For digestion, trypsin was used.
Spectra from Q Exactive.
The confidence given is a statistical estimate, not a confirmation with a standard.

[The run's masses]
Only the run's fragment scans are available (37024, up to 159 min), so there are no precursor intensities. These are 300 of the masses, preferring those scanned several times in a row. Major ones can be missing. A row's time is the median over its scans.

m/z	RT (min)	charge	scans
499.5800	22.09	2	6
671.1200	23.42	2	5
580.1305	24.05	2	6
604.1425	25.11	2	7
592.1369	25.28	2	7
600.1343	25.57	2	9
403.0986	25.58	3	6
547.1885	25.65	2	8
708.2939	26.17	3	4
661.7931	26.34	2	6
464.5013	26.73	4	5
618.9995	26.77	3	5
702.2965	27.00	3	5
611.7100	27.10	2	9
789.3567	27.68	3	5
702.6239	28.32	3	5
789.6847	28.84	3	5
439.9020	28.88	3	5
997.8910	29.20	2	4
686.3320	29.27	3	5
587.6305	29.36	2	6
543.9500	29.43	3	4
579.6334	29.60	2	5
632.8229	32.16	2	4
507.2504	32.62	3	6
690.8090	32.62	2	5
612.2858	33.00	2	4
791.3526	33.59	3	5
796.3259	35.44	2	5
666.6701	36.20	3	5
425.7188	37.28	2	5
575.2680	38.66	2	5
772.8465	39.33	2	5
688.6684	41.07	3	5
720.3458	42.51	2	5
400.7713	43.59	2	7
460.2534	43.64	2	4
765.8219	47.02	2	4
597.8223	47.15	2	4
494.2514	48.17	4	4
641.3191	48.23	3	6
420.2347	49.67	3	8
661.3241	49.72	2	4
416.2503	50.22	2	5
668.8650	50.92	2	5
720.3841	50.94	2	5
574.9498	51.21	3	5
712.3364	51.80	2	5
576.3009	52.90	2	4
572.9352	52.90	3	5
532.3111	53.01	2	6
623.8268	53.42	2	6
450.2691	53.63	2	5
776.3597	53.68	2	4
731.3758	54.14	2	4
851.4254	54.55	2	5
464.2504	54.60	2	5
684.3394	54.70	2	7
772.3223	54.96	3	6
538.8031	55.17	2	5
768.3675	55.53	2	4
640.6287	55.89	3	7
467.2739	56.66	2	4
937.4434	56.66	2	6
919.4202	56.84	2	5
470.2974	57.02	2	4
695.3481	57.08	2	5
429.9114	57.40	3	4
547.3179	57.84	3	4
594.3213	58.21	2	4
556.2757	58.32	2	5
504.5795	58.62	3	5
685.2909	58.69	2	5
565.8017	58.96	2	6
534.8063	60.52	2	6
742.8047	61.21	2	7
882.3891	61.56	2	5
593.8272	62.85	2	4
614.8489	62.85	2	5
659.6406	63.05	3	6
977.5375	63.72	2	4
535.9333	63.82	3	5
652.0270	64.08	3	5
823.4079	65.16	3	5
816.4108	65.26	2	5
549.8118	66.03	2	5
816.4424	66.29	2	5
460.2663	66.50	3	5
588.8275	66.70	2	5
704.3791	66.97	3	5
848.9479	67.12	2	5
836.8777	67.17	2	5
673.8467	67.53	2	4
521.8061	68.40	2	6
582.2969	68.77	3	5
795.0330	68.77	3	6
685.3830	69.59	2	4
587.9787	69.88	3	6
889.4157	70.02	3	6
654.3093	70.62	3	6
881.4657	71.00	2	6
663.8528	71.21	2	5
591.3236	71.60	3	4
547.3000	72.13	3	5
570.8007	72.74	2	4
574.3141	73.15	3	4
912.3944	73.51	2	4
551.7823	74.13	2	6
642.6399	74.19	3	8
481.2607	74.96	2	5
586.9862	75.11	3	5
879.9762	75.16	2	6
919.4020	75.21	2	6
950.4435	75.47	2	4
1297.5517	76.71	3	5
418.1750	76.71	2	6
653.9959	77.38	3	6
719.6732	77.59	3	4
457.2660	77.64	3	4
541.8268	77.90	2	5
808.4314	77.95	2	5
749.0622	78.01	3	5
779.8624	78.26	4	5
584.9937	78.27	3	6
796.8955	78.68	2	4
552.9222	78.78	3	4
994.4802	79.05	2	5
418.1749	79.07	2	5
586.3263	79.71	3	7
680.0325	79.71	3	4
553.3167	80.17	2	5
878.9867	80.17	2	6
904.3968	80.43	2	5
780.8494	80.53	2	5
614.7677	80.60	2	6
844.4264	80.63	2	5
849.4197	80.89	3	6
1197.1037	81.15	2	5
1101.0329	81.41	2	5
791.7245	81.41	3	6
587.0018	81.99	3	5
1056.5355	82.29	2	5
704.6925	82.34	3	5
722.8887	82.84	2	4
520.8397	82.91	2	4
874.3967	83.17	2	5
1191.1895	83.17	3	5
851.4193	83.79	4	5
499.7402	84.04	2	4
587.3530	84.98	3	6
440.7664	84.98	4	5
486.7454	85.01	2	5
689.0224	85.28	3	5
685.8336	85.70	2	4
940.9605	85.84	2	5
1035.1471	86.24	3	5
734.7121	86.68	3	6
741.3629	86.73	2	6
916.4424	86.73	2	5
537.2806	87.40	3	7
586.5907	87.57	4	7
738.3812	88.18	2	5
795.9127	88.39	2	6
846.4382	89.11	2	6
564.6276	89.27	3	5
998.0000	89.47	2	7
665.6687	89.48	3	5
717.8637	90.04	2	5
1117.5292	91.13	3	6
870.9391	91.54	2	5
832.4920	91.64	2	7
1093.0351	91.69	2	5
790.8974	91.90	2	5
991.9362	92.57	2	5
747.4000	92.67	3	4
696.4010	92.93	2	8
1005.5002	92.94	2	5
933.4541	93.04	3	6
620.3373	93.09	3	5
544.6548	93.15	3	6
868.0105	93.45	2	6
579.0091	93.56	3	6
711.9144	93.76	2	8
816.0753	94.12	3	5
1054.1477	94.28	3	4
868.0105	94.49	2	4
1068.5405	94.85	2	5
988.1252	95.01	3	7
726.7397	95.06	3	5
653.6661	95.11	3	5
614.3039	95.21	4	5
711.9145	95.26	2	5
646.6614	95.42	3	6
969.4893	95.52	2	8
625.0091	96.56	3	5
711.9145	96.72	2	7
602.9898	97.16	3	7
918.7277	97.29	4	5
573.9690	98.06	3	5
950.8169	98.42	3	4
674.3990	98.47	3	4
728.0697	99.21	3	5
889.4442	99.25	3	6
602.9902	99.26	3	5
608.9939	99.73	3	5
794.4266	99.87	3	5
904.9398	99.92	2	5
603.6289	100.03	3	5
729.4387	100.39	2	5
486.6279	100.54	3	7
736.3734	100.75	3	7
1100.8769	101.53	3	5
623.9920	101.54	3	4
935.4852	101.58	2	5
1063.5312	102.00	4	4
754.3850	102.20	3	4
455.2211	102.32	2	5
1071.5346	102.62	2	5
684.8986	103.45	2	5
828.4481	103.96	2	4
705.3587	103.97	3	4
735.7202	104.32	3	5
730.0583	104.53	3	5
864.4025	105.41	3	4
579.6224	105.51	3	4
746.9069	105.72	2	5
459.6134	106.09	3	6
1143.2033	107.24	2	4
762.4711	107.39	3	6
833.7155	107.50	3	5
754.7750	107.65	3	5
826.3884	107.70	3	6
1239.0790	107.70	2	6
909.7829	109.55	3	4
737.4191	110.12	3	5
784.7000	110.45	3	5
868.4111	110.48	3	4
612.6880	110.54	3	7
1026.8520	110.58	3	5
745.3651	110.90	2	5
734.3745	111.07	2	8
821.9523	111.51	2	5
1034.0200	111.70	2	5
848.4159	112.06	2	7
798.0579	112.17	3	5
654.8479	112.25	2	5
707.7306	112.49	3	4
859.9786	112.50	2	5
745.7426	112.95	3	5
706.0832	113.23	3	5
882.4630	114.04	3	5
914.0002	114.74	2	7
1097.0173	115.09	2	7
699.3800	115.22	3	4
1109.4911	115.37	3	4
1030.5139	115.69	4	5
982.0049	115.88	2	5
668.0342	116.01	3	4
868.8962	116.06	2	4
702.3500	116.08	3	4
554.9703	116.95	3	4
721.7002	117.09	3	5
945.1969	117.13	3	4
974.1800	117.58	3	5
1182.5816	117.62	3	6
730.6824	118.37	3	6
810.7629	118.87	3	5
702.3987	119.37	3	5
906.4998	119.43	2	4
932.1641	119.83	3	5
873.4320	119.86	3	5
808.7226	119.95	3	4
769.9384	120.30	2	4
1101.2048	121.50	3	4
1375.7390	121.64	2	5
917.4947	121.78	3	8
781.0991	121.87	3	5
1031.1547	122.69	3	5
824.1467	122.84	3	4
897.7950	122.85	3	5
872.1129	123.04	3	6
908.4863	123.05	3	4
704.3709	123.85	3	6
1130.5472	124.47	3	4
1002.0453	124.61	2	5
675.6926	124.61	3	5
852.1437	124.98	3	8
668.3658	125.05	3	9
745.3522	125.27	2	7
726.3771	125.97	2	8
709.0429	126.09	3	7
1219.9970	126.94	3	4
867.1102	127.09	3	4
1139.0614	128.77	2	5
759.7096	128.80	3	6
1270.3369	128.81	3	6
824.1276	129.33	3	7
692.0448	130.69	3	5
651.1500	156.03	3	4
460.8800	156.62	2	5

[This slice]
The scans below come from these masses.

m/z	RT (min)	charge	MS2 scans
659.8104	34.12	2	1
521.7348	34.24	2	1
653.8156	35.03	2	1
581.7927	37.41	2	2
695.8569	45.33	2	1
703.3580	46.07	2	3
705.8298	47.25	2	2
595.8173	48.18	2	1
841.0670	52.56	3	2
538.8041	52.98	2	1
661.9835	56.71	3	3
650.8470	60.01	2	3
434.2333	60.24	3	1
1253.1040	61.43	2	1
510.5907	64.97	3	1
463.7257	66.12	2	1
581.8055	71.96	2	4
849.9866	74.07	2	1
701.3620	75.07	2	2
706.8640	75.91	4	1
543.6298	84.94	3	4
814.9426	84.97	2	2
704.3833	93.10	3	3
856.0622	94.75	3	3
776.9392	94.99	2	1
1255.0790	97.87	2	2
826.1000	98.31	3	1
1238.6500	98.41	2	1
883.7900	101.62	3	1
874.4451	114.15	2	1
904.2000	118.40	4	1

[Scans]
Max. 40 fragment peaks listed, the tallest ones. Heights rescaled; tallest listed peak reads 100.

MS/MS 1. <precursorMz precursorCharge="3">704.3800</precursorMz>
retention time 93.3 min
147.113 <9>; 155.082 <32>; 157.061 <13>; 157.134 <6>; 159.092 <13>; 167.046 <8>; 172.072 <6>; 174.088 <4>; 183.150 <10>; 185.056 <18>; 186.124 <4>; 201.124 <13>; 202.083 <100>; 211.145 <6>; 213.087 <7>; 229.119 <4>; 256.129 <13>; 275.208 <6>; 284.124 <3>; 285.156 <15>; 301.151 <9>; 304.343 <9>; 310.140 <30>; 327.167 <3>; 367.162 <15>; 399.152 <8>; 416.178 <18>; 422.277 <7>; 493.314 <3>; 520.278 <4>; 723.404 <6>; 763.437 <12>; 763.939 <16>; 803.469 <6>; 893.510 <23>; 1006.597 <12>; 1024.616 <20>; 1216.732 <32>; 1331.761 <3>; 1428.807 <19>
Assignments: 147.113 -> y1, 155.082 -> internal GP, 174.088 -> a2, 183.150 -> internal PI-28, 185.056 -> b2-17, 201.124 -> internal DL-28, 202.083 -> b2, 211.145 -> internal PI, 213.087 -> internal PD, 229.119 -> internal DL, 275.208 -> y2, 284.124 -> b3-17, 301.151 -> b3, 310.140 -> internal PPD, 367.162 -> internal GPPD, 399.152 -> b4-17, 416.178 -> b4, 422.277 -> y3, 493.314 -> y4, 520.278 -> internal PPDPI, 723.404 -> y6, 763.437 -> y14^2, 763.939 -> y14^2+i, 893.510 -> y8, 1006.597 -> y9, 1216.732 -> y11, 1331.761 -> y12, 1428.807 -> y13
Possible identities:
- SNVDLGPPDPILGITEAFKK, 0.90

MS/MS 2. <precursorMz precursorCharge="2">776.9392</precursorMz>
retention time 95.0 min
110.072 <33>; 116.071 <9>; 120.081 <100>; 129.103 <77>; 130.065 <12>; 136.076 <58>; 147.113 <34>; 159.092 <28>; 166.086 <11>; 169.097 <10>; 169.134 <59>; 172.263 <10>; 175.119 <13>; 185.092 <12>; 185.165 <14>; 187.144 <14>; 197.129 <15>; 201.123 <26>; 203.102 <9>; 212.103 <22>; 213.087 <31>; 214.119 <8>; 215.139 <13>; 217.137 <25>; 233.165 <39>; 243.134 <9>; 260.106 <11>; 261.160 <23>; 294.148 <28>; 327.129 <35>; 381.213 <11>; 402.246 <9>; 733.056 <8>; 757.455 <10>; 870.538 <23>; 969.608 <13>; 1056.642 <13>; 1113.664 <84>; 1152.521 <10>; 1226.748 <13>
Assignments: 175.119 -> y1, 185.092 -> a2, 213.087 -> b2, 327.129 -> b3, 402.246 -> y3, 757.455 -> y6, 870.538 -> y7, 969.608 -> y8, 1056.642 -> y9, 1113.664 -> y10, 1226.748 -> y11
Possible identities:
- DPNLGSVILLENLR, 0.99

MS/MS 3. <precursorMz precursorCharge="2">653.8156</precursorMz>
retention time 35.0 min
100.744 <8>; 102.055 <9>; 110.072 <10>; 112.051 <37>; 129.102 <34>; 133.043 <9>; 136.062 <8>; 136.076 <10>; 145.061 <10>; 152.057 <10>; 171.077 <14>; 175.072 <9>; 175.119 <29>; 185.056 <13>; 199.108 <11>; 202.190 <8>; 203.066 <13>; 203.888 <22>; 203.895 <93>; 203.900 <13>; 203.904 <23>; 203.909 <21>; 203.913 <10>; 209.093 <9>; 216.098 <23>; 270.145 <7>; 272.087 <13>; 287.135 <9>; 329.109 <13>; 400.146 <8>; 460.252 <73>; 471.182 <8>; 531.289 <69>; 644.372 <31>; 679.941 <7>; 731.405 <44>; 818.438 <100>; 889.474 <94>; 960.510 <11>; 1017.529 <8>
Assignments: 145.061 -> internal SG, 175.072 -> a2, 175.119 -> y1, 185.056 -> b2-18, 199.108 -> internal PT, 203.066 -> b2, 216.098 -> internal SGA, 270.145 -> internal APT, 272.087 -> b3-18, 287.135 -> internal SGAA, 329.109 -> b4-18, 400.146 -> b5-18, 460.252 -> y4, 471.182 -> b6-18, 531.289 -> y5, 644.372 -> y6, 731.405 -> y7, 818.438 -> y8, 889.474 -> y9, 960.510 -> y10, 1017.529 -> y11
Possible identities:
- DSSGAASSLAPTSR, 0.99

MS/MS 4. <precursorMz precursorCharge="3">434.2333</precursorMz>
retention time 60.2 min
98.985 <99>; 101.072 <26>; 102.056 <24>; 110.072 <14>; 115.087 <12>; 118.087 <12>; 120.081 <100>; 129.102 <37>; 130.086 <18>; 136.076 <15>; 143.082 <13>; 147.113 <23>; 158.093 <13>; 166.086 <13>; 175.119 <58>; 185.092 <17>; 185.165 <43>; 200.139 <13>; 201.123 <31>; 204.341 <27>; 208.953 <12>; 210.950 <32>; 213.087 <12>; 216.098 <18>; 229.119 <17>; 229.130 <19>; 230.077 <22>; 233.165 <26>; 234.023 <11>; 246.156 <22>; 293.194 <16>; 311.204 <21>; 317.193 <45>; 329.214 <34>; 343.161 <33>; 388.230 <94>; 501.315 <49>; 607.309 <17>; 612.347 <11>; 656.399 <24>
Assignments: 101.072 -> Q immonium, 102.056 -> E immonium, 158.093 -> y1-17, 175.119 -> y1, 201.123 -> a2, 229.119 -> b2, 229.130 -> y2-17, 246.156 -> y2, 317.193 -> y3, 343.161 -> b3, 388.230 -> y4, 501.315 -> y5, 612.347 -> y6-17
Possible identities:
- IDNLESQLAAAR, 0.99

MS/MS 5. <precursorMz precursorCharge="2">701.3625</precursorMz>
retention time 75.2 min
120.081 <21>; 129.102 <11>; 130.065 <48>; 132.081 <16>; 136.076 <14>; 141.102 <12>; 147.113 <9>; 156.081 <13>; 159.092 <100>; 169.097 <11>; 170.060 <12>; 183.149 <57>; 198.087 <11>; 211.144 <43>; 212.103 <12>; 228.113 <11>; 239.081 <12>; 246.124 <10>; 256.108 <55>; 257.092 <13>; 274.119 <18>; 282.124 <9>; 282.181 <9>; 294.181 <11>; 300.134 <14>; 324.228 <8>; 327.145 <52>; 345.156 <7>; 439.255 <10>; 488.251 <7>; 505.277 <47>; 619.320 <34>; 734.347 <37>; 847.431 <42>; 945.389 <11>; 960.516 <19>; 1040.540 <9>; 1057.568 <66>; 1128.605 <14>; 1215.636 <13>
Assignments: 120.081 -> F immonium, 129.102 -> y1-18, 141.102 -> internal AP-28, 147.113 -> y1, 159.092 -> W immonium, 169.097 -> internal AP, 183.149 -> internal PL-28, 211.144 -> internal PL, 212.103 -> internal NP, 246.124 -> a2, 256.108 -> b2-18, 274.119 -> b2, 282.181 -> internal APL, 294.181 -> y2, 324.228 -> internal PLI, 327.145 -> b3-18, 345.156 -> b3, 439.255 -> internal PLID, 488.251 -> y4-17, 505.277 -> y4, 619.320 -> y5, 734.347 -> y6, 847.431 -> y7, 960.516 -> y8, 1040.540 -> y9-17, 1057.568 -> y9, 1128.605 -> y10, 1215.636 -> y11
Possible identities:
- WSAPLIDNPNFK, 0.99

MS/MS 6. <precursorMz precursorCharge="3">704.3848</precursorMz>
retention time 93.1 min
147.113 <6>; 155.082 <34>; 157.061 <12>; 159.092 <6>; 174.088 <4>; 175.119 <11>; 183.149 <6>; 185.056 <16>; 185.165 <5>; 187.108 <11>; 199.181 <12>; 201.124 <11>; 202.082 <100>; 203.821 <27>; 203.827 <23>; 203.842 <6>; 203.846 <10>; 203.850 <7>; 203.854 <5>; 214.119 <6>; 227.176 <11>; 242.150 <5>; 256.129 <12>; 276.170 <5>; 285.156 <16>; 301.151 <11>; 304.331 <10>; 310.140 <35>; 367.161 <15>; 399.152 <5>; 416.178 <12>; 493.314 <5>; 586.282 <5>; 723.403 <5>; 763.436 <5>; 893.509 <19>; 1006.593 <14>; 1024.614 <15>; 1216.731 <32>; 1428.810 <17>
Same precursor as scan 1 and at about the same time. Recurring here: that scan's y1, y4, y6, y8, y9, y11, y13 and y14^2.
Assignments: 147.113 -> y1, 155.082 -> internal GP, 174.088 -> a2, 185.056 -> b2-17, 199.181 -> internal IL-28, 202.082 -> b2, 214.119 -> internal NV, 227.176 -> internal IL, 276.170 -> internal FK, 301.151 -> b3, 310.140 -> internal PPD, 367.161 -> internal GPPD, 399.152 -> b4-17, 416.178 -> b4, 493.314 -> y4, 586.282 -> b6, 723.403 -> y6, 763.436 -> y14^2, 893.509 -> y8, 1006.593 -> y9, 1216.731 -> y11, 1428.810 -> y13
Possible identities:
- SNVDLGPPDPILGITEAFKK, 0.99

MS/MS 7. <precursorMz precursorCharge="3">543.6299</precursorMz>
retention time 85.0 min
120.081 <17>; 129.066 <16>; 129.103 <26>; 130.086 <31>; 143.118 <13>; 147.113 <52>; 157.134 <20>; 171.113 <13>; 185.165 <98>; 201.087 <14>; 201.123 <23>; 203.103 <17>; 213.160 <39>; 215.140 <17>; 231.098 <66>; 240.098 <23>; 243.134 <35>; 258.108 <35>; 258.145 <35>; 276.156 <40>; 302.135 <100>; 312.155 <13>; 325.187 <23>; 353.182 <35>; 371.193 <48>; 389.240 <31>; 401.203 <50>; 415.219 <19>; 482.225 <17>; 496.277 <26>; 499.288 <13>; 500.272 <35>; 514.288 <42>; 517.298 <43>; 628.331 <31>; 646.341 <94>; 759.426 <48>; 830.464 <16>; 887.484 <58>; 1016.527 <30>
Assignments: 129.066 -> internal GA, 129.103 -> y1-18, 130.086 -> y1-17, 143.118 -> internal AV-28, 147.113 -> y1, 171.113 -> internal AV, 185.165 -> a2, 201.087 -> internal EA, 201.123 -> internal VT, 203.103 -> internal TE-28, 213.160 -> b2, 215.140 -> internal LE-28, 231.098 -> internal TE, 240.098 -> internal EQ-18, 243.134 -> internal LE, 258.108 -> internal EQ, 258.145 -> y2-18, 276.156 -> y2, 302.135 -> internal TEA, 353.182 -> internal LEQ-18, 371.193 -> internal LEQ, 389.240 -> y3, 401.203 -> internal VTEA, 496.277 -> b5-18, 499.288 -> y4-18, 500.272 -> y4-17, 514.288 -> b5, 517.298 -> y4, 628.331 -> y5-18, 646.341 -> y5, 759.426 -> y6, 830.464 -> y7, 887.484 -> y8, 1016.527 -> y9
Possible identities:
- IVTEAVEGALEQIEK, 0.99

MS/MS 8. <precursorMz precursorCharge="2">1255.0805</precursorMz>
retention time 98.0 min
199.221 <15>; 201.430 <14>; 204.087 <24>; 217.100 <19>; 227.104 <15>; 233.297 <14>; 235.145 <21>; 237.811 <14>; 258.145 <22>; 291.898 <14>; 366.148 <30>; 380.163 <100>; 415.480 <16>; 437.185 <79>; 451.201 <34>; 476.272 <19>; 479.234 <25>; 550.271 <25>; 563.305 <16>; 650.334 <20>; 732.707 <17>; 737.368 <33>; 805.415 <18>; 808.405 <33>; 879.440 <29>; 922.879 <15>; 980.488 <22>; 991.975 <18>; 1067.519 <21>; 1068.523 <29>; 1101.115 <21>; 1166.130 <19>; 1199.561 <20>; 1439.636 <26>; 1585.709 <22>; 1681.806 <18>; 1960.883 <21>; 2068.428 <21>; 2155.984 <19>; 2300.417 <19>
Assignments: 217.100 -> b2, 258.145 -> y2-18, 366.148 -> internal CYV, 380.163 -> b3, 437.185 -> internal CYVA, 476.272 -> y4, 479.234 -> b4, 550.271 -> b5, 563.305 -> y5, 650.334 -> y6, 737.368 -> y7, 808.405 -> y8, 879.440 -> y9, 980.488 -> y10, 1067.519 -> y11
Possible identities:
- LCYVALDFEQEMSTAASSSSLEK, 0.99

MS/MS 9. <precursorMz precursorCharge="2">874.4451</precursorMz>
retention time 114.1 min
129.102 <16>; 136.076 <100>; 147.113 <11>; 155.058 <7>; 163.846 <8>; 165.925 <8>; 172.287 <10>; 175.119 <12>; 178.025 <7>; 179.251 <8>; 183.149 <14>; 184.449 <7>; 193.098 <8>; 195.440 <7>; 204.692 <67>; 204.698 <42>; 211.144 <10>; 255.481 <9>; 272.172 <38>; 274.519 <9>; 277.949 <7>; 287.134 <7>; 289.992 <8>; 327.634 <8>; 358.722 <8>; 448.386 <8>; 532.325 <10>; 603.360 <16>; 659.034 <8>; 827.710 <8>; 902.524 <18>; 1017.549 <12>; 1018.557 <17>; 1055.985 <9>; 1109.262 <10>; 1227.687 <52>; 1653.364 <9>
Assignments: 136.076 -> Y immonium, 175.119 -> y1, 183.149 -> internal PI-28, 211.144 -> internal PI, 272.172 -> y2, 532.325 -> y4, 603.360 -> y5, 902.524 -> y7, 1017.549 -> y8, 1227.687 -> y10
Possible identities:
- AGYNDPIDWLAFIPR, 0.98

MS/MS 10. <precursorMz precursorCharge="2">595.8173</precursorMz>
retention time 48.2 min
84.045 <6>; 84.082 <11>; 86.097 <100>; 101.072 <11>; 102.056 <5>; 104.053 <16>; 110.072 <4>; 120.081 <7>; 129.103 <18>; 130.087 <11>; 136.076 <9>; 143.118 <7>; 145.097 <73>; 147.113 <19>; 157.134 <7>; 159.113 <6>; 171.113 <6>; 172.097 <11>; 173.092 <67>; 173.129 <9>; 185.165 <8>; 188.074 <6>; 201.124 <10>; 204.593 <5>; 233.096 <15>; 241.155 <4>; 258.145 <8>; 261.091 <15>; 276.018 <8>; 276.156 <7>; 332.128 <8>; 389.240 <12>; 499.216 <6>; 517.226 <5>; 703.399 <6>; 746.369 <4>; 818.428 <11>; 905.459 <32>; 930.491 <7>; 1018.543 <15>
Assignments: 84.045 -> E-18 immonium, 84.082 -> K-17 immonium, 86.097 -> L/I immonium, 102.056 -> E immonium, 129.103 -> y1-18, 130.087 -> y1-17, 145.097 -> a2, 147.113 -> y1, 173.092 -> b2, 173.129 -> internal LS-28, 201.124 -> internal LS, 258.145 -> y2-18, 276.156 -> y2, 389.240 -> y3, 703.399 -> y6, 818.428 -> y7, 905.459 -> y8, 1018.543 -> y9
Possible identities:
- TALSDNSIIEK, 0.99

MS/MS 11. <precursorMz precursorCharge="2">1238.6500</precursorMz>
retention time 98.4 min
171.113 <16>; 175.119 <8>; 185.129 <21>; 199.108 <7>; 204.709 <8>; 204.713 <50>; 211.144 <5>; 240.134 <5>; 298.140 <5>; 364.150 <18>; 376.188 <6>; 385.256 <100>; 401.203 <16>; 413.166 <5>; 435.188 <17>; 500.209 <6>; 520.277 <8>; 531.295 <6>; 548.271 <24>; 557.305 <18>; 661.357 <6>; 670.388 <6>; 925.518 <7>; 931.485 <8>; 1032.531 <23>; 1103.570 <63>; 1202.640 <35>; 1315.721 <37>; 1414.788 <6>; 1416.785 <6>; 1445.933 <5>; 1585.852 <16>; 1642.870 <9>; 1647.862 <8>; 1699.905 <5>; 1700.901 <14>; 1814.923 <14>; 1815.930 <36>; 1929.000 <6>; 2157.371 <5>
Assignments: 171.113 -> internal VA, 175.119 -> y1, 185.129 -> b2, 211.144 -> internal PI, 364.150 -> internal TDF, 376.188 -> internal DFI, 385.256 -> y3, 401.203 -> b4, 520.277 -> a5, 548.271 -> b5, 557.305 -> y5, 661.357 -> b6, 670.388 -> y6, 931.485 -> y9, 1032.531 -> y10, 1103.570 -> y11, 1202.640 -> y12, 1315.721 -> y13, 1414.788 -> y14, 1585.852 -> y16, 1642.870 -> y17, 1699.905 -> y18, 1700.901 -> y18+i, 1814.923 -> y19, 1815.930 -> y19+i
Possible identities:
- AITDFIDGGGNVLVATSSSIGDPIR selected as M+1, 0.90

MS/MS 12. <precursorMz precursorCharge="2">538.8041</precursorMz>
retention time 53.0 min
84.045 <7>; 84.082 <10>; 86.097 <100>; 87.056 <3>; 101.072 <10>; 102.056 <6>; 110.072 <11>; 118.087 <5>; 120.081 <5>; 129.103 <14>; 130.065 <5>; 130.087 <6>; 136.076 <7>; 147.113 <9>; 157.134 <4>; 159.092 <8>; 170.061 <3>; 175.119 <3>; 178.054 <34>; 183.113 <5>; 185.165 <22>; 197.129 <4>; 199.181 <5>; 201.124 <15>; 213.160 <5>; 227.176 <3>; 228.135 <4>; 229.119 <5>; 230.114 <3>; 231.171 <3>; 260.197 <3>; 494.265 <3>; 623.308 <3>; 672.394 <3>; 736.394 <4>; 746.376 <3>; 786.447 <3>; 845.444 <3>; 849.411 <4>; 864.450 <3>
Assignments: 84.045 -> E-18 immonium, 84.082 -> K-17 immonium, 86.097 -> L/I immonium, 101.072 -> Q immonium, 102.056 -> E immonium, 129.103 -> y1-18, 130.087 -> y1-17, 147.113 -> y1, 185.165 -> a2, 213.160 -> b2, 260.197 -> y2, 494.265 -> y4, 623.308 -> y5, 672.394 -> y6-64, 736.394 -> y6, 864.450 -> y7
Possible identities:
- VIQLESM[Oxidation]IK, 0.90

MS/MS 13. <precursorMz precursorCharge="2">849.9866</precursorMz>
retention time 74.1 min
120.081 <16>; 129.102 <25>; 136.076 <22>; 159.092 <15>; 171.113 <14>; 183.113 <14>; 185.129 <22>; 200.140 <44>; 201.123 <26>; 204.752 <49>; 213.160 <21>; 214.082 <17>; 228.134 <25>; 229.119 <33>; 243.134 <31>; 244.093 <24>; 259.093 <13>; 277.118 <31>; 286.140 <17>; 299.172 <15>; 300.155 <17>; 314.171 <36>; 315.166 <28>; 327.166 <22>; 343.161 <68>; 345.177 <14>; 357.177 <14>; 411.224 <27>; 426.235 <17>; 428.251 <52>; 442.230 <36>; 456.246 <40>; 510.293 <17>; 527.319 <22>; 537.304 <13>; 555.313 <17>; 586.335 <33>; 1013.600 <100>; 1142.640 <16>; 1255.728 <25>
Assignments: 129.102 -> y1-18, 214.082 -> b3-18, 327.166 -> b4-18, 345.177 -> b4, 426.235 -> b5-18, 1013.600 -> y10, 1142.640 -> y11, 1255.728 -> y12
Possible identities:
- GSSIVLEPINTGTAIVK, 0.90

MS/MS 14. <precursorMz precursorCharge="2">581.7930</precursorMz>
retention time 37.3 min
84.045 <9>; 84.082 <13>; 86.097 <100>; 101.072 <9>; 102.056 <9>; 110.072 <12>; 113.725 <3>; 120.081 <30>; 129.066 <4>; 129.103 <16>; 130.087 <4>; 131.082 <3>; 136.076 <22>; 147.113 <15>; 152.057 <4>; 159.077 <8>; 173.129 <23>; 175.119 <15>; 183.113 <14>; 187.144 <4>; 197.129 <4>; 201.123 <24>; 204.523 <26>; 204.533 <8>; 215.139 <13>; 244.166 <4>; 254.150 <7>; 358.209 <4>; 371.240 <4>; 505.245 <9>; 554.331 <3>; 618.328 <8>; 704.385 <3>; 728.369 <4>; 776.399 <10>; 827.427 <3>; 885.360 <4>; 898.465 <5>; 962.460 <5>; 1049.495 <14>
Assignments: 84.082 -> K-17 immonium, 86.097 -> L/I immonium, 129.103 -> y1-18, 130.087 -> y1-17, 131.082 -> internal SA-28, 147.113 -> y1, 159.077 -> internal SA, 173.129 -> a2, 183.113 -> b2-18, 201.123 -> b2, 244.166 -> y2, 254.150 -> b3-18, 358.209 -> y3, 505.245 -> y4, 554.331 -> y5-64, 618.328 -> y5, 776.399 -> y7, 827.427 -> y8-64, 898.465 -> y9-64, 962.460 -> y9, 1049.495 -> y10
Possible identities:
- ISADSAIM[Oxidation]NPK, 0.99

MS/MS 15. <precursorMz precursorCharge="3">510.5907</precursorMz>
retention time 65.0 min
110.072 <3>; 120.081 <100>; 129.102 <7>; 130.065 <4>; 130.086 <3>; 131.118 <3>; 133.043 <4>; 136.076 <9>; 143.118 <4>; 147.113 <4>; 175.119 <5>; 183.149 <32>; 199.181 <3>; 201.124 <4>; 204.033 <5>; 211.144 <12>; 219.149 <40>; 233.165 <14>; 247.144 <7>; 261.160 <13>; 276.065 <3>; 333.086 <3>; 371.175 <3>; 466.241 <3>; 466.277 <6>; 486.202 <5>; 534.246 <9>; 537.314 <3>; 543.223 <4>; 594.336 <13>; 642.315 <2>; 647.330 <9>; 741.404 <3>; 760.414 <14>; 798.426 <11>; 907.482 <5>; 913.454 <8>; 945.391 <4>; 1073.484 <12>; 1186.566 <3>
Assignments: 120.081 -> F immonium, 129.102 -> y1-18, 130.086 -> y1-17, 133.043 -> C(cam) immonium, 136.076 -> Y immonium, 147.113 -> y1, 183.149 -> internal PL-28, 211.144 -> internal PL, 219.149 -> a2, 247.144 -> b2, 276.065 -> internal C[Carbamidomethyl]D, 333.086 -> internal C[Carbamidomethyl]DG, 371.175 -> internal PLC[Carbamidomethyl], 466.277 -> y3, 486.202 -> internal PLC[Carbamidomethyl]D, 537.314 -> y4, 543.223 -> internal PLC[Carbamidomethyl]DG, 594.336 -> y5, 642.315 -> y11^2, 741.404 -> y6, 798.426 -> y7, 913.454 -> y8, 1073.484 -> y9, 1186.566 -> y10
Possible identities:
- FVPLC[Carbamidomethyl]DGFGAYRK, 0.99

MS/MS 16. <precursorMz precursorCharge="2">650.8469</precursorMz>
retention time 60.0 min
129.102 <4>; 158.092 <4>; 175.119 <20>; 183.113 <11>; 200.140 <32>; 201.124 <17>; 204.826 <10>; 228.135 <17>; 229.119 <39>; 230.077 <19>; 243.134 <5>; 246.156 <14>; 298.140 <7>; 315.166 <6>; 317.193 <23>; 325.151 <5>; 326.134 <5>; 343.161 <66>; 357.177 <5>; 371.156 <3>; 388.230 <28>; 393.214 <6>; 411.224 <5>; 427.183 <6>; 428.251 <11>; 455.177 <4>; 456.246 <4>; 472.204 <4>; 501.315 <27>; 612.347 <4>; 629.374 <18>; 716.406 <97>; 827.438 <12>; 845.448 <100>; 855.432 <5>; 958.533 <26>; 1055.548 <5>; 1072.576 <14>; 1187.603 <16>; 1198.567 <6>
Same neutral mass as scan 4, in a different charge state and at about the same time. The peaks in common include scan 4's b2, b3, y1, y2, y3, y4 and y5.
Assignments: 158.092 -> y1-17, 175.119 -> y1, 200.140 -> internal NL-28, 201.124 -> a2, 228.135 -> internal NL, 229.119 -> b2, 230.077 -> internal DN, 243.134 -> internal LE, 246.156 -> y2, 315.166 -> a3, 317.193 -> y3, 325.151 -> b3-18, 326.134 -> b3-17, 343.161 -> b3, 357.177 -> internal NLE, 388.230 -> y4, 428.251 -> a4, 456.246 -> b4, 472.204 -> internal DNLE, 501.315 -> y5, 612.347 -> y6-17, 629.374 -> y6, 716.406 -> y7, 827.438 -> y8-18, 845.448 -> y8, 958.533 -> y9, 1072.576 -> y10, 1187.603 -> y11
Possible identities:
- IDNLESQLAAAR, 0.99

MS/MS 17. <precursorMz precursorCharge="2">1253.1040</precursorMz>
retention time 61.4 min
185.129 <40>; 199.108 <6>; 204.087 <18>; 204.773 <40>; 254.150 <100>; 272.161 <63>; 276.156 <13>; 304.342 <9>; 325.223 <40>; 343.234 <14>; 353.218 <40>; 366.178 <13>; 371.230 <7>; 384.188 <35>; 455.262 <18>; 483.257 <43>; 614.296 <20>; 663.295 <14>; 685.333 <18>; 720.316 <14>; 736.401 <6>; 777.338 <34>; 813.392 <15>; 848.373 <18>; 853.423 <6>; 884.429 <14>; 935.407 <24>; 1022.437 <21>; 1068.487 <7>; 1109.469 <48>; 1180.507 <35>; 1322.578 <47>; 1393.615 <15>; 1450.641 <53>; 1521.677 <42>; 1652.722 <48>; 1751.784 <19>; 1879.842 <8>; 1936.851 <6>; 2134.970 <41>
Assignments: 185.129 -> b2, 199.108 -> internal PT, 254.150 -> b3-18, 272.161 -> b3, 276.156 -> y2, 343.234 -> a4, 353.218 -> b4-18, 371.230 -> b4, 384.188 -> internal PTGGA, 483.257 -> internal PTGGAV, 663.295 -> y7, 720.316 -> y8, 736.401 -> b9-18, 777.338 -> y9, 848.373 -> y10, 935.407 -> y11, 1022.437 -> y12, 1109.469 -> y13, 1180.507 -> y14, 1322.578 -> y16, 1393.615 -> y17, 1450.641 -> y18, 1521.677 -> y19, 1652.722 -> y20, 1751.784 -> y21, 1879.842 -> y23, 1936.851 -> y24, 2134.970 -> y26
Possible identities:
- LASVPTGGAVMAGAAAASSSAGGGGGSEEK, 0.99

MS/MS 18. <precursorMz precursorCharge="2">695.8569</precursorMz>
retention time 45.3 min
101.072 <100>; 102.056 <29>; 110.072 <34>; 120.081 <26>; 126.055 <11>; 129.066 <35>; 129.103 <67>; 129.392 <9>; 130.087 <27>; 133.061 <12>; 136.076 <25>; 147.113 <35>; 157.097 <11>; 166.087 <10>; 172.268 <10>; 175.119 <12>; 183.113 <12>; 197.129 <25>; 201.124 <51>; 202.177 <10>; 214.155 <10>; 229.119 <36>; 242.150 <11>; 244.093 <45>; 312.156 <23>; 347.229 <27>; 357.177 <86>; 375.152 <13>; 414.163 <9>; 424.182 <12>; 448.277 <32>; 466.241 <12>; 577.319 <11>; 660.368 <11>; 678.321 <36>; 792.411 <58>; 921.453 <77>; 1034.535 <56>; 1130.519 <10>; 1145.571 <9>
Assignments: 101.072 -> Q immonium, 102.056 -> E immonium, 129.103 -> y1-18, 130.087 -> y1-17, 147.113 -> y1, 201.124 -> a2, 214.155 -> internal QI-28, 229.119 -> b2, 242.150 -> internal QI, 244.093 -> internal DQ, 347.229 -> y3, 357.177 -> b3, 448.277 -> y4, 577.319 -> y5, 792.411 -> y7, 921.453 -> y8, 1034.535 -> y9, 1145.571 -> y10-17
Possible identities:
- LDQIESQETSLK, 0.99

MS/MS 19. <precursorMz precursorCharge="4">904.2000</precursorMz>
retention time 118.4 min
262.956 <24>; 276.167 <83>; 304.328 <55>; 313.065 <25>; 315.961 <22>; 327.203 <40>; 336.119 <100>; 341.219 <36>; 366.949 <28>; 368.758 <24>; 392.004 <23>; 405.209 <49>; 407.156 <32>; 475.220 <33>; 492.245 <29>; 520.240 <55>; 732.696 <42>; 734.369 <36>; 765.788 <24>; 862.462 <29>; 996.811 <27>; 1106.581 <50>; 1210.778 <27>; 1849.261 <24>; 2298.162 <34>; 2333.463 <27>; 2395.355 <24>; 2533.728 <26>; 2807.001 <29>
Assignments: 276.167 -> y2, 327.203 -> internal NIV, 336.119 -> b3, 341.219 -> internal LLN, 405.209 -> y3, 407.156 -> b4, 492.245 -> a5, 520.240 -> b5, 734.369 -> y6, 862.462 -> y7, 1106.581 -> y9
Possible identities:
- GYDALLNIVLDNTTEYLRDPDDPFKLTDETR selected as M+1, 0.90

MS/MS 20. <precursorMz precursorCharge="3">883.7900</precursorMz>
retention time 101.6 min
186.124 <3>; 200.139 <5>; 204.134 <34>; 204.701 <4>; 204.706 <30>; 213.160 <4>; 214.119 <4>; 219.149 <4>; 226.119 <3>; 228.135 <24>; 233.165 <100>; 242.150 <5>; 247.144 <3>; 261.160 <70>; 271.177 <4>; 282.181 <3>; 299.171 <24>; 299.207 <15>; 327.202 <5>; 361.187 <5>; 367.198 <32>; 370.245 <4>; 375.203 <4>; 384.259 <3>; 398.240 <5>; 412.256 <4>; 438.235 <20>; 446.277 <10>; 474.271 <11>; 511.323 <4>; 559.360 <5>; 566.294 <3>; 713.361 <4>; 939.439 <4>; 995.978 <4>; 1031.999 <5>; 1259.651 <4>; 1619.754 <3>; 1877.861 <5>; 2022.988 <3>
Assignments: 186.124 -> y2-18, 204.134 -> y2, 214.119 -> internal VGG, 219.149 -> internal FV-28, 228.135 -> internal GGI, 233.165 -> a2, 242.150 -> internal GIA, 247.144 -> internal FV, 261.160 -> b2, 299.171 -> internal GGIA, 327.202 -> internal VGGI, 361.187 -> internal FVGG, 367.198 -> y3, 438.235 -> y4, 446.277 -> a5, 474.271 -> b5, 566.294 -> y5, 713.361 -> y6, 939.439 -> y16^2, 995.978 -> y17^2, 1259.651 -> y10, 1877.861 -> y16
Possible identities:
- IFVGGIAIGTTEDDLRNYFQAYGK selected as M+1, 0.90

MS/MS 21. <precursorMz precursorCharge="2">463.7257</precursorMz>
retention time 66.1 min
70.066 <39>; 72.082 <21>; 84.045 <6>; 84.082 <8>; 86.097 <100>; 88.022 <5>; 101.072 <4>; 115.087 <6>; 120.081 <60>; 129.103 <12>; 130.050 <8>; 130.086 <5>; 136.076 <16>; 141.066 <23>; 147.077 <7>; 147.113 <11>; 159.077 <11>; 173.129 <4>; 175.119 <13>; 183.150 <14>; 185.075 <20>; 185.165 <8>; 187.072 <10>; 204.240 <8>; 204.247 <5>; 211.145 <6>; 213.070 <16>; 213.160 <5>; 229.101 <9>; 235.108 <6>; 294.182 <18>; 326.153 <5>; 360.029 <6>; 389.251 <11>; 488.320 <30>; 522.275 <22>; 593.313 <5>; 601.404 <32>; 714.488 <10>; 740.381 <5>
Assignments: 70.066 -> P immonium, 84.082 -> K-17 immonium, 120.081 -> F immonium, 129.103 -> y1-18, 130.086 -> y1-17, 147.113 -> y1, 159.077 -> a2, 187.072 -> b2, 294.182 -> y2, 522.275 -> y4, 593.313 -> y5, 740.381 -> y6
Possible identities:
- ADFAPMFK, 0.99

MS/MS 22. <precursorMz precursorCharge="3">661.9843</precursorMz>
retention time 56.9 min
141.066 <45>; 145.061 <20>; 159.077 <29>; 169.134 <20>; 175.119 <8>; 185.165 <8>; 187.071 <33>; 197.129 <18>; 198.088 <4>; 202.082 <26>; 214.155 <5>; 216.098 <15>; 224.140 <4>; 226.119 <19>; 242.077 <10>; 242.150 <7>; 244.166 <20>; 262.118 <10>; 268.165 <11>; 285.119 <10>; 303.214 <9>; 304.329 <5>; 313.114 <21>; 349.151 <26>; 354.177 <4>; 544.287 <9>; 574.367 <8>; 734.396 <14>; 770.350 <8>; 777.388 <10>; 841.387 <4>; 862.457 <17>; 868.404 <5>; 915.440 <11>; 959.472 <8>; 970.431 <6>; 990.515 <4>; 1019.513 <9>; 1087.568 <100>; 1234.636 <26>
Assignments: 145.061 -> internal SG, 159.077 -> a2, 187.071 -> b2, 198.088 -> internal SGA-18, 202.082 -> internal SN, 216.098 -> internal SGA, 226.119 -> internal PQ, 262.118 -> internal NF, 303.214 -> y2, 313.114 -> b4-18, 349.151 -> internal SNF, 354.177 -> internal PQQ, 544.287 -> y9^2, 574.367 -> y5, 734.396 -> y6, 862.457 -> y7, 990.515 -> y8, 1087.568 -> y9, 1234.636 -> y10
Possible identities:
- ADSGASNFFPQQC[Carbamidomethyl]SALRK, 0.90

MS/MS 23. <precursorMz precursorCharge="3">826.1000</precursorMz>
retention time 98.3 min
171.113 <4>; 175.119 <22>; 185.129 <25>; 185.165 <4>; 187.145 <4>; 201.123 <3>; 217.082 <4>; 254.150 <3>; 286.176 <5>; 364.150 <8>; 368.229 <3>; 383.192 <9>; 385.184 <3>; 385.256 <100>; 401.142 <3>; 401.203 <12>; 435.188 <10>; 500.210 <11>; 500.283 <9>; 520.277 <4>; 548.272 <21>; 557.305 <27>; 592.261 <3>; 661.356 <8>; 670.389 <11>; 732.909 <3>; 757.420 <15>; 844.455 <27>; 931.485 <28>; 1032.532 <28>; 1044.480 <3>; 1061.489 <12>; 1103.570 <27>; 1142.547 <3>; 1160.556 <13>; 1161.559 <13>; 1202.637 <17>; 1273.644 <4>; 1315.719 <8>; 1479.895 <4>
Assignments: 171.113 -> internal VA, 175.119 -> y1, 185.129 -> b2, 201.123 -> internal SI, 217.082 -> internal TD, 286.176 -> b3, 364.150 -> internal TDF, 368.229 -> y3-17, 383.192 -> b4-18, 385.256 -> y3, 401.203 -> b4, 500.283 -> y4, 520.277 -> a5, 548.272 -> b5, 557.305 -> y5, 661.356 -> b6, 670.389 -> y6, 757.420 -> y7, 844.455 -> y8, 931.485 -> y9, 1032.532 -> y10, 1061.489 -> b11, 1103.570 -> y11, 1142.547 -> b12-18, 1160.556 -> b12, 1161.559 -> b12+i, 1202.637 -> y12, 1273.644 -> b13, 1315.719 -> y13
Possible identities:
- AITDFIDGGGNVLVATSSSIGDPIR selected as M+1, 0.99

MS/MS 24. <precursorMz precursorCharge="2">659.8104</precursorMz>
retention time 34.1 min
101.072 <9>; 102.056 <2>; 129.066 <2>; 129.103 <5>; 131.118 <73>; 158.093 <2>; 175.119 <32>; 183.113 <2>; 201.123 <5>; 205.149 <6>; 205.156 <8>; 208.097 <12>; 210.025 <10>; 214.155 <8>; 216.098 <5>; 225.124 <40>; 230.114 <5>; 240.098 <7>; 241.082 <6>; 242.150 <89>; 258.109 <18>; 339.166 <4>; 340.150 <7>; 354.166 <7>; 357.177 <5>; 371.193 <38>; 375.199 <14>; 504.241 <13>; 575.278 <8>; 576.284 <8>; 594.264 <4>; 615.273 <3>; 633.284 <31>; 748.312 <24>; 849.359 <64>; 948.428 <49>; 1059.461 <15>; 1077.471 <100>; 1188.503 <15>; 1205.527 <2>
Assignments: 101.072 -> Q immonium, 102.056 -> E immonium, 158.093 -> y1-17, 175.119 -> y1, 183.113 -> internal VT-18, 201.123 -> internal VT, 214.155 -> a2, 225.124 -> b2-17, 230.114 -> internal QE-28, 240.098 -> internal QE-18, 242.150 -> b2, 258.109 -> internal QE, 339.166 -> internal QEV-18, 354.166 -> b3-17, 357.177 -> internal QEV, 371.193 -> b3, 375.199 -> y3, 504.241 -> y4, 594.264 -> y10-18^2, 615.273 -> y5-18, 633.284 -> y5, 748.312 -> y6, 849.359 -> y7, 948.428 -> y8, 1059.461 -> y9-18, 1077.471 -> y9, 1188.503 -> y10-17, 1205.527 -> y10
Possible identities:
- IQEVTDEEAER, 0.99

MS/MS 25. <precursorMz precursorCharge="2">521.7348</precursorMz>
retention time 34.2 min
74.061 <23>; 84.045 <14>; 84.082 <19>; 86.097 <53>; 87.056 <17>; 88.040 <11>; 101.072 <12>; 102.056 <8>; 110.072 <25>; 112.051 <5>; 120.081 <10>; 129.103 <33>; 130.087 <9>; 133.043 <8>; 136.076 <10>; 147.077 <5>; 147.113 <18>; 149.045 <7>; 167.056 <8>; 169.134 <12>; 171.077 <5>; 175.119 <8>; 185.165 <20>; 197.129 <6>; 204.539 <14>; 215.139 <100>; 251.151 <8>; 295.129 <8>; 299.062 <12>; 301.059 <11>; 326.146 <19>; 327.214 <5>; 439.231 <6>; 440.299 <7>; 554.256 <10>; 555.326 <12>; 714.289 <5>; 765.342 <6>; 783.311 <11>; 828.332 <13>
Assignments: 74.061 -> a1, 86.097 -> L/I immonium, 87.056 -> N immonium, 88.040 -> D immonium, 110.072 -> H immonium, 133.043 -> C(cam) immonium, 171.077 -> b2-18, 197.129 -> y2-18, 215.139 -> y2, 251.151 -> internal HI, 326.146 -> b3, 439.231 -> b4, 554.256 -> b5, 714.289 -> b6, 828.332 -> b7
Possible identities:
- TSHIDC[Carbamidomethyl]NPV, 0.99

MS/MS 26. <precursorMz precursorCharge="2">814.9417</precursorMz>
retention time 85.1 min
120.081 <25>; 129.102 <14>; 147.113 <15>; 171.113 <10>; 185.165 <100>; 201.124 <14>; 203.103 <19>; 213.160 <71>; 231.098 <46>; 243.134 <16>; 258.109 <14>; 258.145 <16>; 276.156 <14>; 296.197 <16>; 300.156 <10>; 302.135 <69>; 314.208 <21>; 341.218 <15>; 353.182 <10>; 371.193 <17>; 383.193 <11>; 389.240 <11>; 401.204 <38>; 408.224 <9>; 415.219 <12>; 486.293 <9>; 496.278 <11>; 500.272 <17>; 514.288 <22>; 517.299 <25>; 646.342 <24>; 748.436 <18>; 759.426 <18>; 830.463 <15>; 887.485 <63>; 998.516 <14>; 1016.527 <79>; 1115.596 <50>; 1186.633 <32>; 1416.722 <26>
Same neutral mass as scan 7, in a different charge state and at about the same time. Recurring here: scan 7's y2, y3, y4, y5, y6, y7, y8 and y9.
Assignments: 129.102 -> y1-18, 147.113 -> y1, 171.113 -> internal AV, 185.165 -> a2, 201.124 -> internal VT, 203.103 -> internal TE-28, 213.160 -> b2, 231.098 -> internal TE, 243.134 -> internal LE, 258.109 -> internal EQ, 258.145 -> y2-18, 276.156 -> y2, 296.197 -> b3-18, 300.156 -> internal EAV, 302.135 -> internal TEA, 314.208 -> b3, 353.182 -> internal LEQ-18, 371.193 -> internal LEQ, 389.240 -> y3, 401.204 -> internal VTEA, 486.293 -> a5, 496.278 -> b5-18, 500.272 -> y4-17, 514.288 -> b5, 517.299 -> y4, 646.342 -> y5, 759.426 -> y6, 830.463 -> y7, 887.485 -> y8, 998.516 -> y9-18, 1016.527 -> y9, 1115.596 -> y10, 1186.633 -> y11, 1416.722 -> y13
Possible identities:
- IVTEAVEGALEQIEK, 0.99

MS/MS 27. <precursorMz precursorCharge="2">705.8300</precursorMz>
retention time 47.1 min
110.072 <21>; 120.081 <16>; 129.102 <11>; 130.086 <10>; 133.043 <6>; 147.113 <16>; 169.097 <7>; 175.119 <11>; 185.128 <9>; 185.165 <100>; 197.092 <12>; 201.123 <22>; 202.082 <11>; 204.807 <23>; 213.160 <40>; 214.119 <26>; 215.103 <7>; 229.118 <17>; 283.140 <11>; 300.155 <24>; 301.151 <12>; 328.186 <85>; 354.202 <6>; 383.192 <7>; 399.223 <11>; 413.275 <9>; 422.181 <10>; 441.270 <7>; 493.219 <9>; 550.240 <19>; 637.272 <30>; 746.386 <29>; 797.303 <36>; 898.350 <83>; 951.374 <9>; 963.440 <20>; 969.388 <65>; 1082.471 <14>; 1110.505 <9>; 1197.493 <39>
Assignments: 133.043 -> C(cam) immonium, 175.119 -> y1, 185.128 -> internal LA, 185.165 -> a2, 201.123 -> internal DL-28, 213.160 -> b2, 215.103 -> internal VD, 229.118 -> internal DL, 300.155 -> internal DLA, 328.186 -> b3, 399.223 -> internal VDLA, 413.275 -> a4, 422.181 -> y3, 441.270 -> b4, 493.219 -> y4, 550.240 -> y5, 637.272 -> y6, 797.303 -> y7, 898.350 -> y8, 951.374 -> y9-18, 969.388 -> y9, 1082.471 -> y10, 1197.493 -> y11
Possible identities:
- LVDLATC[Carbamidomethyl]SGASC[Carbamidomethyl]R selected as M+1, 0.99

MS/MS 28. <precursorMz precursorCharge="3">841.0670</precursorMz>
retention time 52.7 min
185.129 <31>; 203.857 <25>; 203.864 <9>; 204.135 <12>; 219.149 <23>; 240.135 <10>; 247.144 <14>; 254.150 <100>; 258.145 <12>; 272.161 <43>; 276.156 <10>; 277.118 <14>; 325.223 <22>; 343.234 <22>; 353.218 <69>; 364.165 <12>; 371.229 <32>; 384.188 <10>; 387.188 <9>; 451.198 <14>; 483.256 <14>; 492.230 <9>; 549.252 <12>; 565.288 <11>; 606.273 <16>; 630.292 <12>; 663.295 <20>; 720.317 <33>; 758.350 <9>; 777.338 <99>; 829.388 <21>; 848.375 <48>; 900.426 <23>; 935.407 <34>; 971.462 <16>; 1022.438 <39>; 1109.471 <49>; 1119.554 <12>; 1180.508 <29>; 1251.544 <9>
Relative to scan 17, this peptide measures about 15.99 Da heavier. Shared peaks include that scan's y7, y8, y9, y10, y11, y12, y13 and y14.
Assignments: 185.129 -> b2, 254.150 -> b3-18, 258.145 -> y2-18, 272.161 -> b3, 276.156 -> y2, 343.234 -> a4, 353.218 -> b4-18, 371.229 -> b4, 384.188 -> internal PTGGA, 387.188 -> y3-18, 483.256 -> internal PTGGAV, 492.230 -> y4, 549.252 -> y5, 606.273 -> y6, 663.295 -> y7, 720.317 -> y8, 777.338 -> y9, 848.375 -> y10, 935.407 -> y11, 1022.438 -> y12, 1109.471 -> y13, 1180.508 -> y14, 1251.544 -> y15
Possible identities:
- LASVPTGGAVM[Oxidation]AGAAAASSSAGGGGGSEEK, 0.99

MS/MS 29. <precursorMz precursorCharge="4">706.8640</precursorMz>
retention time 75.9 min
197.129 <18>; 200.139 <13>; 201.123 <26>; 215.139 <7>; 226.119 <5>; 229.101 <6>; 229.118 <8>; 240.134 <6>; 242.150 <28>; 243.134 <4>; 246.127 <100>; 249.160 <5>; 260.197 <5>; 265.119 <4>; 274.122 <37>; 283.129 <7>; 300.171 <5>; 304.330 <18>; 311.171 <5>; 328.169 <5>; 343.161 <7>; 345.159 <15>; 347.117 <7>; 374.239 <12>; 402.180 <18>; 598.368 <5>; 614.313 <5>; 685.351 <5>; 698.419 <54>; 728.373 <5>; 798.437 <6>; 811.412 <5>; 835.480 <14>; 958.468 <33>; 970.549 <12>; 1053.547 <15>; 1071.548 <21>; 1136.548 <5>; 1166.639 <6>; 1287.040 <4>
Assignments: 200.139 -> internal AK, 215.139 -> internal EL-28, 226.119 -> internal PQ, 242.150 -> internal IQ, 243.134 -> internal EL, 246.127 -> a2, 260.197 -> y2, 274.122 -> b2, 300.171 -> internal LW, 345.159 -> b3, 347.117 -> internal WC[Carbamidomethyl], 374.239 -> y3, 402.180 -> internal C[Carbamidomethyl]IQ, 698.419 -> y6, 728.373 -> b7, 811.412 -> b8-18, 835.480 -> y7, 958.468 -> b9, 1053.547 -> y9, 1071.548 -> b10, 1166.639 -> y10
Possible identities:
- C[Carbamidomethyl]IAKPTGTELWC[Carbamidomethyl]IQLAM[Oxidation]HPQVNLK, 0.90

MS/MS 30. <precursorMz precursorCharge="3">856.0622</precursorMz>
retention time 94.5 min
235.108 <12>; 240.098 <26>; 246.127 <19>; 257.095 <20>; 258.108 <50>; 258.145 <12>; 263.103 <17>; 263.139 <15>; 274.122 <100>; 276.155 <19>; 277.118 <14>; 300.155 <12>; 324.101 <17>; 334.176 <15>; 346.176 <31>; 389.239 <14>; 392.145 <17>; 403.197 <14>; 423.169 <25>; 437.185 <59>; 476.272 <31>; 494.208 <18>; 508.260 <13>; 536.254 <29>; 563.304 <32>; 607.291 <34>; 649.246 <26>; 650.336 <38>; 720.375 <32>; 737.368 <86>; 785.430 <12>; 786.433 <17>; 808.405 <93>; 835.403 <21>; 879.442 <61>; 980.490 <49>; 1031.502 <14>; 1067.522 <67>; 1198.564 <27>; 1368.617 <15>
Relative to scan 8, the neutral mass is about 57.02 Da heavier. The peaks in common include that scan's y4, y5, y6, y7, y8, y9, y10 and y11. Shifted by that mass: that scan's b2 to 274.122, b3 to 437.185, b4 to 536.254, b5 to 607.291.
Assignments: 235.108 -> internal DF-28, 240.098 -> internal EQ-18, 246.127 -> a2, 258.108 -> internal EQ, 258.145 -> y2-18, 263.103 -> internal DF, 263.139 -> internal YV, 274.122 -> b2, 276.155 -> y2, 277.118 -> internal FE, 300.155 -> internal ALD, 324.101 -> internal C[Carbamidomethyl]Y, 334.176 -> internal YVA, 389.239 -> y3, 392.145 -> internal DFE, 423.169 -> internal C[Carbamidomethyl]YV, 437.185 -> b3, 476.272 -> y4, 494.208 -> internal C[Carbamidomethyl]YVA, 508.260 -> a4, 536.254 -> b4, 563.304 -> y5, 607.291 -> b5, 650.336 -> y6, 720.375 -> b6, 737.368 -> y7, 808.405 -> y8, 835.403 -> b7, 879.442 -> y9, 980.490 -> y10, 1067.522 -> y11, 1198.564 -> y12, 1368.617 -> b11
Possible identities:
- LC[Carbamidomethyl]YVALDFEQEMSTAASSSSLEK, 0.99

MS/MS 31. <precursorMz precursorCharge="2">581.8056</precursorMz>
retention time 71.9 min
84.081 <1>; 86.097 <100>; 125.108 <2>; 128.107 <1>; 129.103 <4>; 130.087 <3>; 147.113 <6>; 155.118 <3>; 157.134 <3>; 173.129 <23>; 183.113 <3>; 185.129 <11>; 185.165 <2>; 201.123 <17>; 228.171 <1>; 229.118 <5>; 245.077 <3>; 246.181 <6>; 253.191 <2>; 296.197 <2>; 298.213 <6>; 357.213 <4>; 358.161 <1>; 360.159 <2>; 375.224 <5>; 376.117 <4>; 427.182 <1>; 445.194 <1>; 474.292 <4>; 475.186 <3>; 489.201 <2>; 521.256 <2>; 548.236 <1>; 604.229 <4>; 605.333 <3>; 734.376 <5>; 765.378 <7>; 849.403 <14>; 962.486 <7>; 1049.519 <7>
Assignments: 84.081 -> K-17 immonium, 86.097 -> L/I immonium, 129.103 -> y1-18, 130.087 -> y1-17, 147.113 -> y1, 173.129 -> internal LS-28, 183.113 -> internal LS-18, 201.123 -> internal LS, 229.118 -> internal ID, 245.077 -> internal DE, 358.161 -> internal IDE, 360.159 -> b3, 489.201 -> b4, 604.229 -> b5
Possible identities:
- MIDEDLVLSK, 0.50
- LLSDMASAQVK, 0.15
The fragments do not clearly separate these candidates.

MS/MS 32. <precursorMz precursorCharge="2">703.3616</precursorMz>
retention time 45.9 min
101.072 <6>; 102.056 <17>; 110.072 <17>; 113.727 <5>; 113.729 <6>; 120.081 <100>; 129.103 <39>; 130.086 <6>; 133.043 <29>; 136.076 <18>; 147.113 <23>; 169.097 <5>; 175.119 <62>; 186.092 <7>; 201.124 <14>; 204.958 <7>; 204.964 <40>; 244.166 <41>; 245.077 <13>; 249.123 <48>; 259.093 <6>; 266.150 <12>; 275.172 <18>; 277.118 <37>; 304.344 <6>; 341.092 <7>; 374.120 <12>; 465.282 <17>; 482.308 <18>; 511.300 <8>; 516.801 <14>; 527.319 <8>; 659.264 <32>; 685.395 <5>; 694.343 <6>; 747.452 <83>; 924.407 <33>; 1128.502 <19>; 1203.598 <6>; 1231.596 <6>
Assignments: 102.056 -> a1, 175.119 -> y1, 245.077 -> b2, 266.150 -> internal PPA, 374.120 -> b3, 465.282 -> y4-17, 482.308 -> y4, 516.801 -> y9^2, 659.264 -> b5, 747.452 -> y7, 924.407 -> b8, 1203.598 -> a11, 1231.596 -> b11
Possible identities:
- [Acetyl]-SDEERPPAPPIR, 0.90

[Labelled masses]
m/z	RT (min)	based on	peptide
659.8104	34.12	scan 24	IQEVTDEEAER
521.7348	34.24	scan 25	TSHIDC[Carbamidomethyl]NPV
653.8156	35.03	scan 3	DSSGAASSLAPTSR
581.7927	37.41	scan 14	ISADSAIM[Oxidation]NPK
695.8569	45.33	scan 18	LDQIESQETSLK
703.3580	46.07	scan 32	[Acetyl]-SDEERPPAPPIR
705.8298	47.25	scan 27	LVDLATC[Carbamidomethyl]SGASC[Carbamidomethyl]R selected as M+1
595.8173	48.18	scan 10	TALSDNSIIEK
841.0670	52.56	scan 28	LASVPTGGAVM[Oxidation]AGAAAASSSAGGGGGSEEK
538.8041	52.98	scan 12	VIQLESM[Oxidation]IK
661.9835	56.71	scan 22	ADSGASNFFPQQC[Carbamidomethyl]SALRK
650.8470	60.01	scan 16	IDNLESQLAAAR
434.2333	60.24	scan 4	IDNLESQLAAAR
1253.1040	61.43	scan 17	LASVPTGGAVMAGAAAASSSAGGGGGSEEK
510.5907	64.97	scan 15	FVPLC[Carbamidomethyl]DGFGAYRK
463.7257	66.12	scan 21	ADFAPMFK
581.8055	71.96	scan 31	MIDEDLVLSK (only a guess)
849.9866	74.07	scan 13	GSSIVLEPINTGTAIVK
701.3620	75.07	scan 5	WSAPLIDNPNFK
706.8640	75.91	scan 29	C[Carbamidomethyl]IAKPTGTELWC[Carbamidomethyl]IQLAM[Oxidation]HPQVNLK
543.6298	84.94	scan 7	IVTEAVEGALEQIEK
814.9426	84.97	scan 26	IVTEAVEGALEQIEK
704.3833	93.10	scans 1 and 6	SNVDLGPPDPILGITEAFKK
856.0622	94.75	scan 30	LC[Carbamidomethyl]YVALDFEQEMSTAASSSSLEK
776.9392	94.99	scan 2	DPNLGSVILLENLR
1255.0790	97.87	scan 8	LCYVALDFEQEMSTAASSSSLEK
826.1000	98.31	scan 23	AITDFIDGGGNVLVATSSSIGDPIR selected as M+1
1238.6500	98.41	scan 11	AITDFIDGGGNVLVATSSSIGDPIR selected as M+1
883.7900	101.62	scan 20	IFVGGIAIGTTEDDLRNYFQAYGK selected as M+1
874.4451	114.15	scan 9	AGYNDPIDWLAFIPR
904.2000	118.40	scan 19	GYDALLNIVLDNTTEYLRDPDDPFKLTDETR selected as M+1